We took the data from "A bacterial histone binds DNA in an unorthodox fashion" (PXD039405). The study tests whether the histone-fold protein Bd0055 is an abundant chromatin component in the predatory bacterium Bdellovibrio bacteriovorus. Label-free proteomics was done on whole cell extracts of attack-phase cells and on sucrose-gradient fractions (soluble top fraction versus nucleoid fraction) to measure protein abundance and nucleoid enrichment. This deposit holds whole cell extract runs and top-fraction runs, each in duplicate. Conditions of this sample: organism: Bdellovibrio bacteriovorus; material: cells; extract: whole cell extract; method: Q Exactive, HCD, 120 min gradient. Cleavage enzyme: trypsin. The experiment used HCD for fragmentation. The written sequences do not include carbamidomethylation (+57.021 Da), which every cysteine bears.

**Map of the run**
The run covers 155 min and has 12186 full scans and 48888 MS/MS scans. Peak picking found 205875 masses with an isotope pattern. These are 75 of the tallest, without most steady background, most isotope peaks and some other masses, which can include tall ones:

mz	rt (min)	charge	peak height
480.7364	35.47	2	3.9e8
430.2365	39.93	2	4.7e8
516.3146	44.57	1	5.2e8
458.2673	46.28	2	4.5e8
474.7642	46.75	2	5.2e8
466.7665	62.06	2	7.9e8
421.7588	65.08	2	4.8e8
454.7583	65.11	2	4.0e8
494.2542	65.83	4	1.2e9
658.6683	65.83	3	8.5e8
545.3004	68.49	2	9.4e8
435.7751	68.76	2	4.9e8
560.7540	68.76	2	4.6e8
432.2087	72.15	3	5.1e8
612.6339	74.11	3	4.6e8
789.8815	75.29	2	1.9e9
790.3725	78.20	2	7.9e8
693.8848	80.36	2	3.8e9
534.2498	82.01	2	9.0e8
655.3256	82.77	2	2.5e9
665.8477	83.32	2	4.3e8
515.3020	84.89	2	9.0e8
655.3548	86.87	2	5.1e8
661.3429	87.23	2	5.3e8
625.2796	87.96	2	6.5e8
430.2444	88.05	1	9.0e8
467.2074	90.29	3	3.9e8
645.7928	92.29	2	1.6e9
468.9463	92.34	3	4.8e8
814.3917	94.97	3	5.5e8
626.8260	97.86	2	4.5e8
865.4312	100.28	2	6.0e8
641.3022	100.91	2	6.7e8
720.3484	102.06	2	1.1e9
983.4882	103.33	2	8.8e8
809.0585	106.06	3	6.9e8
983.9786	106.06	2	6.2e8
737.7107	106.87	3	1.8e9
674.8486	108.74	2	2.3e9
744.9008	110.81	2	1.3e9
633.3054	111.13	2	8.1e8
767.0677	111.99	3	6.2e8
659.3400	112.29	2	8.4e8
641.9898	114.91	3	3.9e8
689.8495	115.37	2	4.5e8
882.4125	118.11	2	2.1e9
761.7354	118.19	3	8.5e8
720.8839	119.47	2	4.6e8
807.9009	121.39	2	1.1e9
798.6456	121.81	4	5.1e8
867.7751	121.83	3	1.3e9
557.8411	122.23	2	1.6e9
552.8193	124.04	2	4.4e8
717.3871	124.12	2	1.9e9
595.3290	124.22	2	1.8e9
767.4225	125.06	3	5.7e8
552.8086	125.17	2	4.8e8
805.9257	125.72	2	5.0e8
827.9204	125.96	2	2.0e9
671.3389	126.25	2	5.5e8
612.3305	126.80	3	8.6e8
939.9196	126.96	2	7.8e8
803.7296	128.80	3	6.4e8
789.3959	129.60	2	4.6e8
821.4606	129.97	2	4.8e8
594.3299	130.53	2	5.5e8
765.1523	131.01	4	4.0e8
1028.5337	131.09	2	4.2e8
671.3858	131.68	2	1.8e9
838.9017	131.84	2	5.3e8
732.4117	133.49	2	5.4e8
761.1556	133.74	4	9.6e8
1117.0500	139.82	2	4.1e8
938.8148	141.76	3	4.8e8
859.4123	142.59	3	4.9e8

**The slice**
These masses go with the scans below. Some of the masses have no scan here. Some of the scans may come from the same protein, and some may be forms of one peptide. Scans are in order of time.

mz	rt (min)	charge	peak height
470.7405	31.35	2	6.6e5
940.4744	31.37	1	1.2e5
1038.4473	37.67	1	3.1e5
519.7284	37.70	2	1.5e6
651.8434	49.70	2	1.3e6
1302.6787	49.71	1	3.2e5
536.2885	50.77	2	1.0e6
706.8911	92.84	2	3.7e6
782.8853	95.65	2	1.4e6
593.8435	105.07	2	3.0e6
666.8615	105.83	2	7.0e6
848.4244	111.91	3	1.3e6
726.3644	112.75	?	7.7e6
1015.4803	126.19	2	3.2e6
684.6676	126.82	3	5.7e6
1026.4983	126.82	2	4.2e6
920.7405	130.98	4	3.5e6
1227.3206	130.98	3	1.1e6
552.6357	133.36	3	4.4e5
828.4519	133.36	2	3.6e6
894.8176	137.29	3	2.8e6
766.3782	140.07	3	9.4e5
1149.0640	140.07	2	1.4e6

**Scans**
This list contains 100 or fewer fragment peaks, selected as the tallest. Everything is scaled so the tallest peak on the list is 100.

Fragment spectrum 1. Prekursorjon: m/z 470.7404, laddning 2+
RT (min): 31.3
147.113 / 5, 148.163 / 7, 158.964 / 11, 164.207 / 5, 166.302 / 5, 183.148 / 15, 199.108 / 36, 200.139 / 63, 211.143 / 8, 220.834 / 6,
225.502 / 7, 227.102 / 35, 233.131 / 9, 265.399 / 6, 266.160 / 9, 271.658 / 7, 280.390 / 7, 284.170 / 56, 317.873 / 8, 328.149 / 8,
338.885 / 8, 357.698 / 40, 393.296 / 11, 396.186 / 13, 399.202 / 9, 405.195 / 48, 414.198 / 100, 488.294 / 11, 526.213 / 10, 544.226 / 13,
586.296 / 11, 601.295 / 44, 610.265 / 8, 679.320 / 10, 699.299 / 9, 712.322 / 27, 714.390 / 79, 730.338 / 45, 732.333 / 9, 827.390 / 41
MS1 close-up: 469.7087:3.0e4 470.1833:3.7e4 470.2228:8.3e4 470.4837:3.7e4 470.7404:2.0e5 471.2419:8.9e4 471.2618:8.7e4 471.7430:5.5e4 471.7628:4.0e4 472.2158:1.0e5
Assignments: 147.113 y1, 183.148 a2, 199.108 int(PE-CO), 211.143 b2, 227.102 int(PE), 266.160 y2-H2O, 284.170 y2, 328.149 int(PET), 399.202 y3, 405.195 y7-H2O++, 414.198 y7++, 544.226 int(PETTD), 601.295 y5, 712.322 y6-H2O, 730.338 y6, 827.390 y7
Putative IDs:
1) LPETTDHK, very strong, 99%

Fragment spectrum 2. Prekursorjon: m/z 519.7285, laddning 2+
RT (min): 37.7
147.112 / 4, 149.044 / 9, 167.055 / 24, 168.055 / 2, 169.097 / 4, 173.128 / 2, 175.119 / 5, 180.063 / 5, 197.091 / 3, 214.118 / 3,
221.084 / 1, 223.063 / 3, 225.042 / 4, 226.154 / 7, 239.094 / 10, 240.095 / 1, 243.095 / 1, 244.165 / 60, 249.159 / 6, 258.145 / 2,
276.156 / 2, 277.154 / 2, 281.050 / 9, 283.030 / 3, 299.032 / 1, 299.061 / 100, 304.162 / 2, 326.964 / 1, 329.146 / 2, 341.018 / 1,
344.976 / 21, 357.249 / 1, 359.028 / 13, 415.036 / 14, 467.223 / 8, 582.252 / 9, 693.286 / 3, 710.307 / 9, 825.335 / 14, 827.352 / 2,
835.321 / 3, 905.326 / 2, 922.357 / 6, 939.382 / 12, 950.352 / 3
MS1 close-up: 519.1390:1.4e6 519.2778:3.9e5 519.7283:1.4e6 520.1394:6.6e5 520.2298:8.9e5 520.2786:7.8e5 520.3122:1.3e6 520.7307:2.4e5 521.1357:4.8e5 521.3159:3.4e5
Assignments: 175.119 y1, 197.091 b2-NH3, 214.118 b2, 304.162 y2, 329.146 b3, 467.223 y3, 582.252 y4, 693.286 y5-NH3, 710.307 y5, 825.335 y6, 922.357 y7-NH3, 939.382 y7
Putative IDs:
1) VNDQDYER, very strong, 99%

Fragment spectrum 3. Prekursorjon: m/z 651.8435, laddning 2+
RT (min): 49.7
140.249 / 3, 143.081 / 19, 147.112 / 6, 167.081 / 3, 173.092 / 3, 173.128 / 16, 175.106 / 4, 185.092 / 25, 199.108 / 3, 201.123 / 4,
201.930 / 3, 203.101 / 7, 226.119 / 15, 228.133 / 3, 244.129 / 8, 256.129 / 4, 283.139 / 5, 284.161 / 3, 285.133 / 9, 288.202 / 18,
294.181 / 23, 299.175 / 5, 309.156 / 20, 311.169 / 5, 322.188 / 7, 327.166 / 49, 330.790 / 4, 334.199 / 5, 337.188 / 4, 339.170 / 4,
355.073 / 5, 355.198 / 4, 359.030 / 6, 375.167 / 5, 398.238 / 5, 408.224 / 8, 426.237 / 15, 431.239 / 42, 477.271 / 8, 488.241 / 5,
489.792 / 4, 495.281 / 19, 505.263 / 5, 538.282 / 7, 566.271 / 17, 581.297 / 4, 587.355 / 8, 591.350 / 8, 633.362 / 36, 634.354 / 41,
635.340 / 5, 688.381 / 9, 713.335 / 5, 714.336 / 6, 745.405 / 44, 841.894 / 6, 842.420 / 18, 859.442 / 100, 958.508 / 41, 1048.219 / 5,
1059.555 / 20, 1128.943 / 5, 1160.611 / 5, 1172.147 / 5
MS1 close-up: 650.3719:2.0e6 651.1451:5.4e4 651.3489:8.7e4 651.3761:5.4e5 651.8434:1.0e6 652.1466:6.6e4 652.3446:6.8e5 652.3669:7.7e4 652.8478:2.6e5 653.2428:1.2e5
Assignments: 143.081 b2, 147.112 y1, 173.092 int(AT), 173.128 int(TV-CO), 175.106 int(TT-CO), 185.092 int(TT-H2O), 201.123 int(TV), 203.101 int(TT), 226.119 b3-H2O, 244.129 b3, 285.133 int(HF), 294.181 y2, 327.166 b4-H2O, 426.237 b5-H2O, 431.239 y3, 505.263 b11++, 688.381 y6, 745.405 y7, 842.420 y8-NH3, 859.442 y8, 958.508 y9, 1059.555 y10, 1160.611 y11
Putative IDs:
1) AATTVNGGTVHFK, very strong, 99%

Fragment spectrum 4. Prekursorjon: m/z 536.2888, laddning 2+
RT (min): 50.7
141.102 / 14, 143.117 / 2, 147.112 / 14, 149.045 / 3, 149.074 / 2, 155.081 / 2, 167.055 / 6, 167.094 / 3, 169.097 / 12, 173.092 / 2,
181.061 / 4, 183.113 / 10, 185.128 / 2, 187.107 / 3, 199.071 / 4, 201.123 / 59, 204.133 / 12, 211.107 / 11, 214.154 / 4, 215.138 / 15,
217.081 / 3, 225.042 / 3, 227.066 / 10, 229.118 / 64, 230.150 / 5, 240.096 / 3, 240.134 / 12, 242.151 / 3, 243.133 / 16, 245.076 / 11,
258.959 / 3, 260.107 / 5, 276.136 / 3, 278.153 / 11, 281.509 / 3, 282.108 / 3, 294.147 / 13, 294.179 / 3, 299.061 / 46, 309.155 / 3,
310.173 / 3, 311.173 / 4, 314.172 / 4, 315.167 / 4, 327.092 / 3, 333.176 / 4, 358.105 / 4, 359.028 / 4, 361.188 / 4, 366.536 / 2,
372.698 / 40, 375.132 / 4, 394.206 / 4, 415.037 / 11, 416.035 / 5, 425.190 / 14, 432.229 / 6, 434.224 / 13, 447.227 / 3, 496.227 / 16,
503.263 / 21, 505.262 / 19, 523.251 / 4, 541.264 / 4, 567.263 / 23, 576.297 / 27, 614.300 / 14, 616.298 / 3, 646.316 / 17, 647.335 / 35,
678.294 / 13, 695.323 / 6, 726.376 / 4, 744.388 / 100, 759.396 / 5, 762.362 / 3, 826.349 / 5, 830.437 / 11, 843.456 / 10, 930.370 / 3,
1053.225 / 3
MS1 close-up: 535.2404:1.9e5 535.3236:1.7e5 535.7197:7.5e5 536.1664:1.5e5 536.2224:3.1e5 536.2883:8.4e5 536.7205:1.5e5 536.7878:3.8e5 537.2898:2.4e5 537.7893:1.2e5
Assignments: 141.102 int(PA-CO), 147.112 y1, 155.081 int(AT-H2O), 169.097 int(PA), 173.092 int(AT), 187.107 y2-NH3, 201.123 a2, 204.133 y2, 211.107 b2-H2O, 229.118 b2, 240.134 int(PAA), 310.173 b3-H2O, 311.173 int(PAAA), 315.167 y3-H2O, 333.176 y3, 372.698 y8++, 434.224 y4, 505.262 y5, 541.264 int(PAAATE), 576.297 y6, 647.335 y7, 726.376 y8-H2O, 744.388 y8, 843.456 y9
Putative IDs:
1) EVVPAAATEGK, very strong, 99%
Looks chimeric with: EDMQAAMM[+15.9949]K (2+, m/z 535.72): 245.076 b2, 294.147 y2, 425.190 y3, 496.227 y4, 567.263 y5, 695.323 y6

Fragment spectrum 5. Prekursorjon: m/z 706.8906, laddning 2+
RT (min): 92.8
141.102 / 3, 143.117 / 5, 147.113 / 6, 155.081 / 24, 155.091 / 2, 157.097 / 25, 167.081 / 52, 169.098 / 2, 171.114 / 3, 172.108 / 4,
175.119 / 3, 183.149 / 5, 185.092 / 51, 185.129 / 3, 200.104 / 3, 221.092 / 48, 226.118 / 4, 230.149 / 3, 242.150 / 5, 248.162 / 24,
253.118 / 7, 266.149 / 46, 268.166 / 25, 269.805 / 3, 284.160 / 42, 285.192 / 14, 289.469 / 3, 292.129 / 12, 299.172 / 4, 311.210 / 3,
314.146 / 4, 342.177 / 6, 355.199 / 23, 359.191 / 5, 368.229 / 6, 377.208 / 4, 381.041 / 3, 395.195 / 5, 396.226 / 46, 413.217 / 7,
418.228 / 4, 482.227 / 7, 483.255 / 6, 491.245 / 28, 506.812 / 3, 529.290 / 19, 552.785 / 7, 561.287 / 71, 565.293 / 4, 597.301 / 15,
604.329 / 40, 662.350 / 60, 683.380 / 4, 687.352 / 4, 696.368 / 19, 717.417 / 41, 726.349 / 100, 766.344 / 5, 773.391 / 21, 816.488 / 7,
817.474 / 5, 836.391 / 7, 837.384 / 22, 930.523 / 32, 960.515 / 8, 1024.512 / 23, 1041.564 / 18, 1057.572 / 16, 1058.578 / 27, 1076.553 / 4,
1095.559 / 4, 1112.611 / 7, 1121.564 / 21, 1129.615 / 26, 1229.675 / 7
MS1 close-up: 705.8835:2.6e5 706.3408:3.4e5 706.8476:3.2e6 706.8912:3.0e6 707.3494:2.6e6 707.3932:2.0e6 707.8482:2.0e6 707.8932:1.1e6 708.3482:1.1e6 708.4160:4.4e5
Assignments: no assignments
Putative IDs: not identified
Some peaks fit a peptide that may have been co-isolated: YGAPGLQPFSM[+15.9949]TK (2+, m/z 706.85): 147.113 y1, 221.092 b2, 248.162 y2, 292.129 b3, 395.195 y3, 482.227 y4, 726.349 y6, 1024.512 y9, 1121.564 y10

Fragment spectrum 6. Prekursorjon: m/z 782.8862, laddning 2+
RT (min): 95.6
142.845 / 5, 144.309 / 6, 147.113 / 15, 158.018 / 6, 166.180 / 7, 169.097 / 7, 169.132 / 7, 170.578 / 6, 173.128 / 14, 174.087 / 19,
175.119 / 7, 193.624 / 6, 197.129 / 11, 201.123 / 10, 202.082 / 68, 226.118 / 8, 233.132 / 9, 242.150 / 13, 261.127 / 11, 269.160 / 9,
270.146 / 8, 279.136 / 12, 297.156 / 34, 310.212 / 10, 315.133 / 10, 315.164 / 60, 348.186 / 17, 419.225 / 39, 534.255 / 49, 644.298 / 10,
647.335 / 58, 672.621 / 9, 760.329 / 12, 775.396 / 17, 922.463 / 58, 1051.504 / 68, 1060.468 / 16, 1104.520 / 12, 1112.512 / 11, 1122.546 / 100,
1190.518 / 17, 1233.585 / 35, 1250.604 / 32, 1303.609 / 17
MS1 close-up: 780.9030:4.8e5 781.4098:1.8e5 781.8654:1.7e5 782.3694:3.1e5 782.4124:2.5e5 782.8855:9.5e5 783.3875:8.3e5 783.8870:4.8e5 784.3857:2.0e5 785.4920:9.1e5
Assignments: 147.113 y1, 173.128 int(SL-CO), 174.087 a2, 201.123 int(SL), 202.082 b2, 242.150 int(LQ), 297.156 b3-H2O, 315.164 b3, 348.186 y3, 419.225 y4, 534.255 y5, 647.335 y6, 775.396 y7, 922.463 y8, 1051.504 y9, 1104.520 y10-H2O, 1122.546 y10, 1233.585 y11-NH3, 1250.604 y11
Putative IDs:
1) NSLQAEFQLDANSK, very strong, 99%

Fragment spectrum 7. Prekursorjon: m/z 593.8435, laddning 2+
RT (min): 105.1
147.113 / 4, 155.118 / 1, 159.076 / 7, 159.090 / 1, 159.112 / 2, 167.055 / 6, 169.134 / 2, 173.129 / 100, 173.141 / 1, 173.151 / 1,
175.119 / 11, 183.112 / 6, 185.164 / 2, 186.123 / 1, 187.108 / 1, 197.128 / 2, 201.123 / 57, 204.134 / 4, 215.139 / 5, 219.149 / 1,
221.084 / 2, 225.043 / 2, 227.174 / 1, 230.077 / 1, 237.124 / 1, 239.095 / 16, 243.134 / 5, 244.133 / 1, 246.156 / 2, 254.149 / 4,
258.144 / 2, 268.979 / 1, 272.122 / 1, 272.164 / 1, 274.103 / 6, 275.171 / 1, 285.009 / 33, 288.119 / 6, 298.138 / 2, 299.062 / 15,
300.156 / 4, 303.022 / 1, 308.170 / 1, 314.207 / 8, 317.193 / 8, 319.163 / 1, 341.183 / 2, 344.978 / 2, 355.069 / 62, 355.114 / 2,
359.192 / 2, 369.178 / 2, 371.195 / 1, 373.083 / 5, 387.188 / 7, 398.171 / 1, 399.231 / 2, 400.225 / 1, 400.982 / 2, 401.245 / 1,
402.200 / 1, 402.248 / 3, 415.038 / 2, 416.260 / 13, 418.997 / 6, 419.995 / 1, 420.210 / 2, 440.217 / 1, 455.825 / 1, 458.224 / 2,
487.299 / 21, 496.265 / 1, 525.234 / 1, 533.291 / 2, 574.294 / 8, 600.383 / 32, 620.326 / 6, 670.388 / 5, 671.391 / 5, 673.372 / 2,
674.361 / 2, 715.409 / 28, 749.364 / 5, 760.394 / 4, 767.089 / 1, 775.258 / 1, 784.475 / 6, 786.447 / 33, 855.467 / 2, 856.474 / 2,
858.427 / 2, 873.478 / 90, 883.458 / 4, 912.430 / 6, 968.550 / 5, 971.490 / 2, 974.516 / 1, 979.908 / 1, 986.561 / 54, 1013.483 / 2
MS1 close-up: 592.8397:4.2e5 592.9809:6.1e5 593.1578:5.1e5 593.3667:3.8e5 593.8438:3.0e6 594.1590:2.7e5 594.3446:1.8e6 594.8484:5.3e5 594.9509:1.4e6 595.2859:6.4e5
Assignments: 159.076 int(SA), 173.129 a2, 175.119 y1, 183.112 b2-H2O, 201.123 b2, 227.174 int(IL), 246.156 y2, 274.103 int(SAD), 300.156 int(ADL), 314.207 b3, 317.193 y3, 371.195 int(ADLA), 387.188 int(LSAD), 399.231 y4-NH3, 416.260 y4, 487.299 y5, 600.383 y6, 715.409 y7, 786.447 y8, 855.467 y9-H2O, 856.474 y9-H2O 13C, 873.478 y9, 968.550 y10-H2O, 986.561 y10
Putative IDs:
1) SILSADLAVAAR, very strong, 99%

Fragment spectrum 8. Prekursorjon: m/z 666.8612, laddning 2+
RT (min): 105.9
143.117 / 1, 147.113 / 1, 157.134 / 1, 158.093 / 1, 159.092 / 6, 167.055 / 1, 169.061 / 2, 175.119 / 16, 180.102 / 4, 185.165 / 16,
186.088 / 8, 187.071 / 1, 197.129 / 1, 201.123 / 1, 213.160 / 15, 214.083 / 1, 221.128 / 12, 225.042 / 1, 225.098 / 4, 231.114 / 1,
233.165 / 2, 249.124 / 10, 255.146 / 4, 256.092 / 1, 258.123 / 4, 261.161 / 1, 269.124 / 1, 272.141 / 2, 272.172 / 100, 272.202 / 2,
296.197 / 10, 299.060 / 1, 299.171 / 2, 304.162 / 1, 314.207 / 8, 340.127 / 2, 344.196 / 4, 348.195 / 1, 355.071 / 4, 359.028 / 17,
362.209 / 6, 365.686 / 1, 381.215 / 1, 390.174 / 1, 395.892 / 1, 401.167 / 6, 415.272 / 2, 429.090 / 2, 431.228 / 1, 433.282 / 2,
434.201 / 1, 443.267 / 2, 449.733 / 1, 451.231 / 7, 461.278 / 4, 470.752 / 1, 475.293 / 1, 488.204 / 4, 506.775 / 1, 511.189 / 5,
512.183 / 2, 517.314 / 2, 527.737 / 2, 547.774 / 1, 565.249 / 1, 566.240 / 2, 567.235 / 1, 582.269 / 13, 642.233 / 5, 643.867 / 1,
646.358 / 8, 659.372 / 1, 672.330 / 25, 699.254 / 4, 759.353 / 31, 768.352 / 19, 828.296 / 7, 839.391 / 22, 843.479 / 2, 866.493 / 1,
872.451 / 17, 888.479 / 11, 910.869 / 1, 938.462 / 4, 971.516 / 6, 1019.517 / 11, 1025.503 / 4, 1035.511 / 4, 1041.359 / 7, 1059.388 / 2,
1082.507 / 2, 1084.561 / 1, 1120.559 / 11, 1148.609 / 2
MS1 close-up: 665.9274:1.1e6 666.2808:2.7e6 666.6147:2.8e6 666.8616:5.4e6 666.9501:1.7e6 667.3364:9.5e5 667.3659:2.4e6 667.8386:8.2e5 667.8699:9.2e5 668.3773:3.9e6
Assignments: 158.093 y1-NH3, 175.119 y1, 185.165 a2, 201.123 int(LS), 213.160 b2, 221.128 int(TF-CO), 231.114 int(TF-H2O), 233.165 int(FL-CO), 249.124 int(TF), 255.146 y2-NH3, 261.161 int(FL), 272.172 y2, 296.197 b3-H2O, 314.207 b3, 344.196 int(LTF-H2O), 362.209 int(LTF), 401.167 int(PTSD), 433.282 a4, 443.267 b4-H2O, 461.278 b4, 475.293 int(LTFL), 672.330 y6, 759.353 y7, 872.451 y8, 1019.517 y9, 1120.559 y10
Putative IDs:
1) VLTFLSPTSDPR, very strong, 99%

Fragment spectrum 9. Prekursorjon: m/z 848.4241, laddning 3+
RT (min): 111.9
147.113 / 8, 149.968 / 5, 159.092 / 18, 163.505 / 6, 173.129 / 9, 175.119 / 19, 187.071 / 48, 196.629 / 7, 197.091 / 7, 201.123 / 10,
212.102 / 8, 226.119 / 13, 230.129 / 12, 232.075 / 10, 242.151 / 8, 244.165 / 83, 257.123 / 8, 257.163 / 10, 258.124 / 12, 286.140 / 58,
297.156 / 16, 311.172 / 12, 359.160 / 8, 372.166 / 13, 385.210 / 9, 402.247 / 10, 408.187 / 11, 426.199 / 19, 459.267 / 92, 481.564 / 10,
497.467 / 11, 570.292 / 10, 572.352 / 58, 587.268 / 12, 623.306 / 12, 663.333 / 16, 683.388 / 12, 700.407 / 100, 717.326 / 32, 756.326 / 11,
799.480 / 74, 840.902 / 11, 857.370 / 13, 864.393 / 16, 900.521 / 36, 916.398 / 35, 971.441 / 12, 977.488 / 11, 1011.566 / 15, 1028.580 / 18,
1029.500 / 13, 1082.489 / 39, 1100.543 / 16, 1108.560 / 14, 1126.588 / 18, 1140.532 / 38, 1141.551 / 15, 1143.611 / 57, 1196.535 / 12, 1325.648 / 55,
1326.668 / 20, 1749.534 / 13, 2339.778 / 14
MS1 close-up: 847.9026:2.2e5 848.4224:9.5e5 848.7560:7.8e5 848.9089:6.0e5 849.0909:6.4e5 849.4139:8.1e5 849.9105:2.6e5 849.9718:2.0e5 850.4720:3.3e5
Assignments: 173.129 int(TV-CO), 175.119 y1, 187.071 b2, 201.123 int(TV), 232.075 int(AC), 242.151 int(QL), 257.123 int(NAA), 257.163 y2-NH3, 286.140 b3, 385.210 b4, 402.247 y3, 459.267 y4, 570.292 b6, 572.352 y5, 623.306 b7-H2O, 683.388 y6-NH3, 700.407 y6, 799.480 y7, 900.521 y8, 1011.566 y9-NH3, 1028.580 y9, 1126.588 y10-NH3, 1143.611 y10, 1196.535 b13-H2O
Putative IDs:
1) GEVVNAACAVDAGSVDQTVQLGQVR, very strong, 99%

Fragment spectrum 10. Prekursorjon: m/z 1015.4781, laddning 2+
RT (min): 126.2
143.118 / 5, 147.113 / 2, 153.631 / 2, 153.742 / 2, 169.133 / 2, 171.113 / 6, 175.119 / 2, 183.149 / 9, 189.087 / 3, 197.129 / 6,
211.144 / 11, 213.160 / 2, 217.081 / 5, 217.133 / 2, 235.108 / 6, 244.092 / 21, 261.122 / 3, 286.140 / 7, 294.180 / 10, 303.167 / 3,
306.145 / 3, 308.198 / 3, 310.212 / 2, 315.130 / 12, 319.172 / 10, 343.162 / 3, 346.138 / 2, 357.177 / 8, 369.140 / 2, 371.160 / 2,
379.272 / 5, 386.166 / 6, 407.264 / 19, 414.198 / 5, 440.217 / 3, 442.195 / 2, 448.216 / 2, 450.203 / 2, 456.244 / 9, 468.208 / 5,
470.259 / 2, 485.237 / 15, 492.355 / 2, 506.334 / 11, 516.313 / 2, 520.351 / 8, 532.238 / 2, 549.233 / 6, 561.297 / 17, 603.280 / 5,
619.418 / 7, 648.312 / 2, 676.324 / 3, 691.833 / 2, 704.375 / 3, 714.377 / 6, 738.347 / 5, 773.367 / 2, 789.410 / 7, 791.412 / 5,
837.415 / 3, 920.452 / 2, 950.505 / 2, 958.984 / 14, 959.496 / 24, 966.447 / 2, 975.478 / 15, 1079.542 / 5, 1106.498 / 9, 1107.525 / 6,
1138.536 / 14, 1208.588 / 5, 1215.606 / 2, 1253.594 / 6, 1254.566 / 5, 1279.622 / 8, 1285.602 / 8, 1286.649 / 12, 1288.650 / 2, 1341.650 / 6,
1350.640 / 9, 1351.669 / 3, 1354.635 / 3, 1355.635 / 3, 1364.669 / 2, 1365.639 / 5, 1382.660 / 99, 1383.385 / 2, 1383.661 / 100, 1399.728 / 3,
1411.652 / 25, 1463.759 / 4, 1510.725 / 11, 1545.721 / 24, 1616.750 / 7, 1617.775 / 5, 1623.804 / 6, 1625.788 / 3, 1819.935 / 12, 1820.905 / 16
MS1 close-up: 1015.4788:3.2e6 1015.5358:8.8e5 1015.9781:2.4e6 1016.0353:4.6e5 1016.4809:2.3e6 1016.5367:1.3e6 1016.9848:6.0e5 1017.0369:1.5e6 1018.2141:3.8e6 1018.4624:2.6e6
Assignments: 143.118 a2, 171.113 b2, 175.119 y1, 286.140 b3, 315.130 int(DQA), 319.172 y3, 343.162 int(VDQ), 414.198 b4, 448.216 y4, 468.208 b5-NH3, 485.237 b5, 561.297 y5, 676.324 y6, 691.833 y12++, 773.367 y13++, 789.410 y7, 975.478 y9, 1138.536 y10, 1285.602 y11, 1354.635 b12, 1355.635 b12 13C, 1365.639 y12-NH3, 1382.660 y12, 1383.661 y12 13C, 1545.721 y13, 1616.750 y14
Putative IDs:
1) AVDQAYPFYGELDLESGR, very strong, 99%

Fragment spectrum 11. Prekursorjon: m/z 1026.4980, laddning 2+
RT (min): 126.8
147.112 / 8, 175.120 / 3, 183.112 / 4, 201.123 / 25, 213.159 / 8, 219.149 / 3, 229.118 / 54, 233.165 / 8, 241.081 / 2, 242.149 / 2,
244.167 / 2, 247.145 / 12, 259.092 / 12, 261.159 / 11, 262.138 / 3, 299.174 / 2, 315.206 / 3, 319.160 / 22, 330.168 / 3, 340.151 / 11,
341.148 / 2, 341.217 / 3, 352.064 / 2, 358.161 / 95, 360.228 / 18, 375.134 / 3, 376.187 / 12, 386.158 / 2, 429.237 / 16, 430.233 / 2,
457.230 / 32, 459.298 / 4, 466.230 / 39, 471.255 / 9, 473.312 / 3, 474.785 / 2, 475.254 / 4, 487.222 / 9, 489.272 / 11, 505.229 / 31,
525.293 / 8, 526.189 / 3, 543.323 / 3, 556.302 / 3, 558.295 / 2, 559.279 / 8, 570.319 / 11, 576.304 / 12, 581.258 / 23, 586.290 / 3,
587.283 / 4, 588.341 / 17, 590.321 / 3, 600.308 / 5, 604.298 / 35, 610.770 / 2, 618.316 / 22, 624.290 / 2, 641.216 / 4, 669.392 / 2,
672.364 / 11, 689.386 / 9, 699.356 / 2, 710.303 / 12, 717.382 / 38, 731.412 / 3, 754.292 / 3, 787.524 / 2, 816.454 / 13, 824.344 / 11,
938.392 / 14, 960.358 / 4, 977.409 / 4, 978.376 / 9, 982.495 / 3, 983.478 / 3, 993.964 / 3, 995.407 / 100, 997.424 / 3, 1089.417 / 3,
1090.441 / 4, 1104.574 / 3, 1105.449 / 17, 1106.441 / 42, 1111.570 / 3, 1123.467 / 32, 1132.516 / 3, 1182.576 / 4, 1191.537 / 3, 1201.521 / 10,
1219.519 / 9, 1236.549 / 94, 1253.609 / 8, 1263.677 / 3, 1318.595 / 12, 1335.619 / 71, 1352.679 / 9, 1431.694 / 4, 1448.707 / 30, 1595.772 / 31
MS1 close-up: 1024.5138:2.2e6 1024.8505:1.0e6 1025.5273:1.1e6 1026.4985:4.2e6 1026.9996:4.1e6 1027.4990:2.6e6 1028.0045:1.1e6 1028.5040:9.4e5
Assignments: 147.112 y1, 201.123 a2, 213.159 int(IV), 219.149 int(VF-CO), 229.118 b2, 233.165 int(FI-CO), 241.081 int(EE-H2O), 242.149 int(LQ), 247.145 int(VF), 259.092 int(EE), 261.159 int(FI), 262.138 y2, 299.174 int(LQG), 319.160 y3, 330.168 a3, 340.151 b3-H2O, 341.217 int(VLQ), 358.161 b3, 360.228 int(VFI), 376.187 int(EVF), 429.237 a4, 457.230 b4, 459.298 int(VFIV), 466.230 y4, 473.312 int(FIVL), 489.272 int(EVFI), 505.229 int(EEVF), 576.304 a5, 581.258 y5, 586.290 b5-H2O, 604.298 b5, 689.386 a6, 710.303 y6, 717.382 b6, 816.454 b7, 824.344 y7, 938.392 y8, 978.376 y9-NH3, 995.407 y9, 1105.449 y10-H2O, 1106.441 y10-NH3, 1123.467 y10, 1219.519 y11-NH3, 1236.549 y11, 1318.595 y12-NH3, 1335.619 y12, 1448.707 y13, 1595.772 y14
Putative IDs:
1) VEEVFIVLQGNNEDFGDK, very strong, 99%

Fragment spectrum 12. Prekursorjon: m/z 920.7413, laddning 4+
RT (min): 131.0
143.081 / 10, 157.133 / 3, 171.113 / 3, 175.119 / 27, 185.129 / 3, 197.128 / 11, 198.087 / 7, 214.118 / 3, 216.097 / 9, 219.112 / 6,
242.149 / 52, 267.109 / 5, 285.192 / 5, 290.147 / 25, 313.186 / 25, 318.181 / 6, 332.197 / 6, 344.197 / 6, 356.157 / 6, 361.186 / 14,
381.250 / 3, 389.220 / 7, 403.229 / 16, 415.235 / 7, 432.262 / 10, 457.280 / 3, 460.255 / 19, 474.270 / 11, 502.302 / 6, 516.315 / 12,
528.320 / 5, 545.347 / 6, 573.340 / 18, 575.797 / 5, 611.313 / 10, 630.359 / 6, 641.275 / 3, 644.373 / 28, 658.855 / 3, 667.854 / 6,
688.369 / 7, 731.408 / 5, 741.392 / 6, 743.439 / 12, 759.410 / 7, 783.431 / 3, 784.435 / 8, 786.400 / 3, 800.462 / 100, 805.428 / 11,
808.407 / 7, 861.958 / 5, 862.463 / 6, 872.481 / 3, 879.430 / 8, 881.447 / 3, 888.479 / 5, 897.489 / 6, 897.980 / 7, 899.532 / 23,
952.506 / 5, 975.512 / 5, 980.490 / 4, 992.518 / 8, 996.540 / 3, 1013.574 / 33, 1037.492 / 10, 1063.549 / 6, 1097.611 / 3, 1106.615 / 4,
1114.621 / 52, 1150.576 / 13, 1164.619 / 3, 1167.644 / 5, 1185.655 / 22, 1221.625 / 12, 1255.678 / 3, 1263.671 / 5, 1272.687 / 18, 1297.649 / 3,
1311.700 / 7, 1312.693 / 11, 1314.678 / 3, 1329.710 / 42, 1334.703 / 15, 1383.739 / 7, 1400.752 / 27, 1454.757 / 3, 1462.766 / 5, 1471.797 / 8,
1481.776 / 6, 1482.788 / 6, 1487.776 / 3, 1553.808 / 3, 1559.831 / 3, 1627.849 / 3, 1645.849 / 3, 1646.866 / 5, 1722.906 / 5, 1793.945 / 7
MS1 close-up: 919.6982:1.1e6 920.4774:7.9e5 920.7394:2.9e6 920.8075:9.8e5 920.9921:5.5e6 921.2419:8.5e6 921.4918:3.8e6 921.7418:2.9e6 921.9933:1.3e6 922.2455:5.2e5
Assignments: 143.081 b2, 157.133 int(AI-CO), 171.113 int(AV), 175.119 y1, 185.129 int(AI), 198.087 int(TN-H2O), 214.118 int(NV), 216.097 int(TN), 219.112 int(AF), 242.149 b3, 285.192 a4, 290.147 y2, 313.186 b4, 318.181 int(VAF), 332.197 int(AFL), 389.220 int(AVAF), 403.229 y3, 432.262 a5, 460.255 b5, 516.315 y4, 545.347 a6, 573.340 b6, 630.359 b7, 644.373 y5, 731.408 b8, 743.439 y6, 783.431 y7-NH3, 784.435 b9-H2O, 800.462 y7, 861.958 b18++, 862.463 b18++ 13C, 888.479 b19-H2O++, 897.489 b19++, 899.532 y8, 996.540 y9-NH3, 1013.574 y9, 1114.621 y10, 1167.644 y11-H2O, 1185.655 y11, 1272.687 y12, 1311.700 y13-H2O, 1312.693 y13-NH3, 1329.710 y13, 1400.752 y14, 1454.757 y15-NH3, 1471.797 y15, 1627.849 y17-H2O, 1645.849 y17, 1646.866 y17 13C, 1722.906 b18, 1793.945 b19
Putative IDs:
1) AAVAFLGTAIDAGHTNVLALQSSAAGSATNVGVQILDR, very strong, 99%

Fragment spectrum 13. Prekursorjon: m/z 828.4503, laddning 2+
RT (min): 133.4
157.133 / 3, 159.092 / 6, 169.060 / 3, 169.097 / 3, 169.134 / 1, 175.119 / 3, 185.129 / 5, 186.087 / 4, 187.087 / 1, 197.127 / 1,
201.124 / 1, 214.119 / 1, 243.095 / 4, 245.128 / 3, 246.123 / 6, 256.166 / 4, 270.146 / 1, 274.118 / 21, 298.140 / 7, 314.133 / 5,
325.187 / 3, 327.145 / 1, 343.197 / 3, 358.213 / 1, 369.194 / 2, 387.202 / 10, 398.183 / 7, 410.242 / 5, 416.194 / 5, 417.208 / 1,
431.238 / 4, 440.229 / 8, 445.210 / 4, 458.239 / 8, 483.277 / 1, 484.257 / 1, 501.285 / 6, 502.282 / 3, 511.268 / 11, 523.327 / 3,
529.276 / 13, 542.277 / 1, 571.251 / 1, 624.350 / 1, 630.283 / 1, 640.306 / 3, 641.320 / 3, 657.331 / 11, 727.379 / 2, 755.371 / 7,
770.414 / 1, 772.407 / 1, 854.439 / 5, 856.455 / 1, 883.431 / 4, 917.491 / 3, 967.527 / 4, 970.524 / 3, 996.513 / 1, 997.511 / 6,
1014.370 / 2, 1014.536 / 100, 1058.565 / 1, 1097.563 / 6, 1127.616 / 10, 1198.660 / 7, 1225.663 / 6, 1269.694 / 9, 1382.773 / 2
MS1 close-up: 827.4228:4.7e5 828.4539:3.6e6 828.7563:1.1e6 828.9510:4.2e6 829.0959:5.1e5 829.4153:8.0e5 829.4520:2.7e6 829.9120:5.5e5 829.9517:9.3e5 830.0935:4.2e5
Assignments: 157.133 int(IA-CO), 159.092 W immonium, 175.119 y1, 185.129 int(IA), 245.128 int(PF), 246.123 a2, 256.166 int(IAA), 274.118 b2, 358.213 int(IPF), 369.194 b3-H2O, 387.202 b3, 431.238 y3, 440.229 b4-H2O, 458.239 b4, 501.285 a5, 511.268 b5-H2O, 529.276 b5, 624.350 b6-H2O, 640.306 y5-NH3, 657.331 y5, 770.414 y6, 917.491 y7, 997.511 y8-NH3, 1014.536 y8, 1127.616 y9, 1198.660 y10, 1225.663 b11, 1269.694 y11, 1382.773 y12
Putative IDs:
1) SWIAAIPFLPEQQR, very strong, 99%

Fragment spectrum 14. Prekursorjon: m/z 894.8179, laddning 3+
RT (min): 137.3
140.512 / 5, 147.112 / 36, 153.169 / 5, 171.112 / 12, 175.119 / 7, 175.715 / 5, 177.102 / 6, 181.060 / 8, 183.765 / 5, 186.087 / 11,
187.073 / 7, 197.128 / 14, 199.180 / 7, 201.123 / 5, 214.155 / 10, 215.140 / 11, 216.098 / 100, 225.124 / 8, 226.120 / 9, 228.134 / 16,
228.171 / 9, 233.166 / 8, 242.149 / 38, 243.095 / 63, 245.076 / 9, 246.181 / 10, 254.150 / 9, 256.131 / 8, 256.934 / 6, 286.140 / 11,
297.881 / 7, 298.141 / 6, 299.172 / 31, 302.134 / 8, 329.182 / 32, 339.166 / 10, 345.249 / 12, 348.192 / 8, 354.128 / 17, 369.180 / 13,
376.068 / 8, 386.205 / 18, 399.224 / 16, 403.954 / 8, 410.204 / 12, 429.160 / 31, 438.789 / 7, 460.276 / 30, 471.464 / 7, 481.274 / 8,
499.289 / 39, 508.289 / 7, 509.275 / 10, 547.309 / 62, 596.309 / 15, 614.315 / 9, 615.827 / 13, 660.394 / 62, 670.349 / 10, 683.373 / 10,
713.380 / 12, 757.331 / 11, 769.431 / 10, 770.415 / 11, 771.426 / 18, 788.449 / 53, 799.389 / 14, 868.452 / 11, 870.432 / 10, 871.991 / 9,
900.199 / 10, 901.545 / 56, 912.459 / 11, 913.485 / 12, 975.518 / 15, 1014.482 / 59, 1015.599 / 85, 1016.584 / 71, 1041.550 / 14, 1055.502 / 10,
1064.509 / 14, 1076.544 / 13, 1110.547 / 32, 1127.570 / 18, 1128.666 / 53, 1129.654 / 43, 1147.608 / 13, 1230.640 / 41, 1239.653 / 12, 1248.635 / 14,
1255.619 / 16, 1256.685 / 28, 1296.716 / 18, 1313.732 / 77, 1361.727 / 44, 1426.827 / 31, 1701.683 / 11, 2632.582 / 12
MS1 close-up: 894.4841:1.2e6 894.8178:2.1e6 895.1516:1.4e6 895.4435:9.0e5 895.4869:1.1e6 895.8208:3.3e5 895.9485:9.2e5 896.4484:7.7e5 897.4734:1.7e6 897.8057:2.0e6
Assignments: 147.112 y1, 171.112 int(LG), 186.087 int(GQ), 201.123 int(IS), 214.155 int(QL-CO), 216.098 b2, 228.134 int(LN), 228.171 y2-H2O, 242.149 int(QL), 245.076 int(DE), 246.181 y2, 286.140 int(GLD), 299.172 int(QLG), 302.134 int(SDV), 329.182 b3, 345.249 y3, 369.180 b4-NH3, 386.205 b4, 399.224 int(LGLD), 460.276 y4, 481.274 b5-H2O, 499.289 b5, 508.289 y9++, 547.309 y5, 596.309 b6-H2O, 614.315 b6, 660.394 y6, 713.380 b7, 769.431 y14-NH3++, 770.415 b8, 771.426 y7-NH3, 788.449 y7, 901.545 y8, 1014.482 b10, 1110.547 b11-NH3, 1127.570 b11, 1128.666 y10, 1255.619 b12, 1296.716 y12-NH3, 1313.732 y12, 1426.827 y13
Putative IDs:
1) SQLGLDVGDEIQLGQLNLQISDVVK picked at isotope +1, very strong, 99%

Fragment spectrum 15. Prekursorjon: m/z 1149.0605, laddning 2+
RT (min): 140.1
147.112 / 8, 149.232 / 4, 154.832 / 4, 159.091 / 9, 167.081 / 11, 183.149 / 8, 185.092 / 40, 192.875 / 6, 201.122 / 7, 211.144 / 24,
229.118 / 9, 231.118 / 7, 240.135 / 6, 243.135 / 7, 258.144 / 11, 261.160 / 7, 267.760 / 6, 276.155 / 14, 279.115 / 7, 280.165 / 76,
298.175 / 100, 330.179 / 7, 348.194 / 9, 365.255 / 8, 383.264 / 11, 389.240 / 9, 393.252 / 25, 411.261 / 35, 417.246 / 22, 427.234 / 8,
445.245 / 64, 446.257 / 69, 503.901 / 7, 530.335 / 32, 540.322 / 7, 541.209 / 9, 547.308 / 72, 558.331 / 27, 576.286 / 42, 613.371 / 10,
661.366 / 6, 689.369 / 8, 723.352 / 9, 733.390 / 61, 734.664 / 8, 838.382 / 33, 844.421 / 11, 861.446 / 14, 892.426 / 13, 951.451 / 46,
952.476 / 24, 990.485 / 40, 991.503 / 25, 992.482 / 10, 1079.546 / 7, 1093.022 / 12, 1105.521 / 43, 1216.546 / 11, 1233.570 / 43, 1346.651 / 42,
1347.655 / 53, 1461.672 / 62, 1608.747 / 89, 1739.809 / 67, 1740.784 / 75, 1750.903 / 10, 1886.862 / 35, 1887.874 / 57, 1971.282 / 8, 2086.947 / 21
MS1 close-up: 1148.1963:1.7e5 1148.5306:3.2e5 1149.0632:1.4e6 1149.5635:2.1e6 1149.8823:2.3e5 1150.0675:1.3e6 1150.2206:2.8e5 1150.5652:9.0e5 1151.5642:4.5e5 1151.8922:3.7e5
Assignments: 147.112 y1, 159.091 W immonium, 167.081 int(PS-H2O), 183.149 a2, 185.092 int(PS), 201.122 int(SL), 211.144 b2, 229.118 int(DI), 243.135 int(LE), 258.144 y2-H2O, 261.160 int(LF), 276.155 y2, 279.115 int(FM), 280.165 b3-H2O, 298.175 b3, 330.179 int(SLF-H2O), 348.194 int(SLF), 383.264 a4, 389.240 y3, 393.252 b4-H2O, 411.261 b4, 445.245 int(PSLF), 446.257 y4, 530.335 a5, 540.322 b5-H2O, 541.209 int(FMFD), 547.308 y5, 558.331 b5, 576.286 int(PSLFM), 689.369 b6, 723.352 int(PSLFMF), 733.390 y6, 844.421 y7-NH3, 861.446 y7, 951.451 b8, 990.485 y8, 1105.521 y9, 1216.546 y10-NH3, 1233.570 y10, 1346.651 y11, 1347.655 y11 13C, 1461.672 y12, 1608.747 y13, 1739.809 y14, 1886.862 y15, 1887.874 y15 13C, 2086.947 y17
Putative IDs:
1) IPSLFMFDIQDEQWTGLEK, very strong, 99%

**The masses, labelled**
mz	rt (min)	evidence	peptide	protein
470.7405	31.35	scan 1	LPETTDHK	ABC-type transport system, permease component (Q6MQW1)
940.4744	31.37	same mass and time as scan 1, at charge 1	LPETTDHK	ABC-type transport system, permease component (Q6MQW1)
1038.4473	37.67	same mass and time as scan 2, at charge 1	VNDQDYER	ABC-type transport system, permease component (Q6MQW1)
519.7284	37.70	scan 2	VNDQDYER	ABC-type transport system, permease component (Q6MQW1)
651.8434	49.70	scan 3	AATTVNGGTVHFK	fimA
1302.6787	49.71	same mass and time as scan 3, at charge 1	AATTVNGGTVHFK	fimA
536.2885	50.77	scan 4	EVVPAAATEGK	ABC-type transport system, permease component (Q6MQW1)
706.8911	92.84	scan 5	unlabelled	-
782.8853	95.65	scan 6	NSLQAEFQLDANSK	ABC-type transport system, permease component (Q6MQW1)
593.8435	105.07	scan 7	SILSADLAVAAR	ABC-type transport system, permease component (Q6MQW1)
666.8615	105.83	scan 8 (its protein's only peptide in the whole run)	VLTFLSPTSDPR	rodA (rests on one peptide)
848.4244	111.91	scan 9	GEVVNAACAVDAGSVDQTVQLGQVR	fimA
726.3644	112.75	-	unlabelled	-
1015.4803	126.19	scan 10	AVDQAYPFYGELDLESGR	ABC-type transport system, permease component (Q6MQW1)
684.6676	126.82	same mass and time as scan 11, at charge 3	VEEVFIVLQGNNEDFGDK	mreC
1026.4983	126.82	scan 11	VEEVFIVLQGNNEDFGDK	mreC
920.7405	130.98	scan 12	AAVAFLGTAIDAGHTNVLALQSSAAGSATNVGVQILDR	fimA
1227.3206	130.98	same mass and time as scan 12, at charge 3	AAVAFLGTAIDAGHTNVLALQSSAAGSATNVGVQILDR	fimA
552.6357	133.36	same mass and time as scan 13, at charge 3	SWIAAIPFLPEQQR	ABC-type transport system, permease component (Q6MQW1)
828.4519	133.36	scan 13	SWIAAIPFLPEQQR	ABC-type transport system, permease component (Q6MQW1)
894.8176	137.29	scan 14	SQLGLDVGDEIQLGQLNLQISDVVK picked at isotope +1	ABC-type transport system, permease component (Q6MQW1)
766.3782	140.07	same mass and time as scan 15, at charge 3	IPSLFMFDIQDEQWTGLEK	ABC-type transport system, permease component (Q6MQW1)
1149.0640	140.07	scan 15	IPSLFMFDIQDEQWTGLEK	ABC-type transport system, permease component (Q6MQW1)

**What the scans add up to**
- Scans 1, 2, 4, 6, 7, 10, 13, 14 and 15: 9 peptides of ABC-type transport system, permease component (Bd0342, Q6MQW1). These scans cover residues 51-62, 75-85, 106-123, 148-172, 215-222, 495-527, 550-557 and 675-688 of its 849 residues.
- Scans 3, 9 and 12: 3 peptides of Type-1 fimbrial protein, A chain (fimA, P04128, Escherichia coli). These scans cover residues 24-61 and 92-129 of its 182 residues.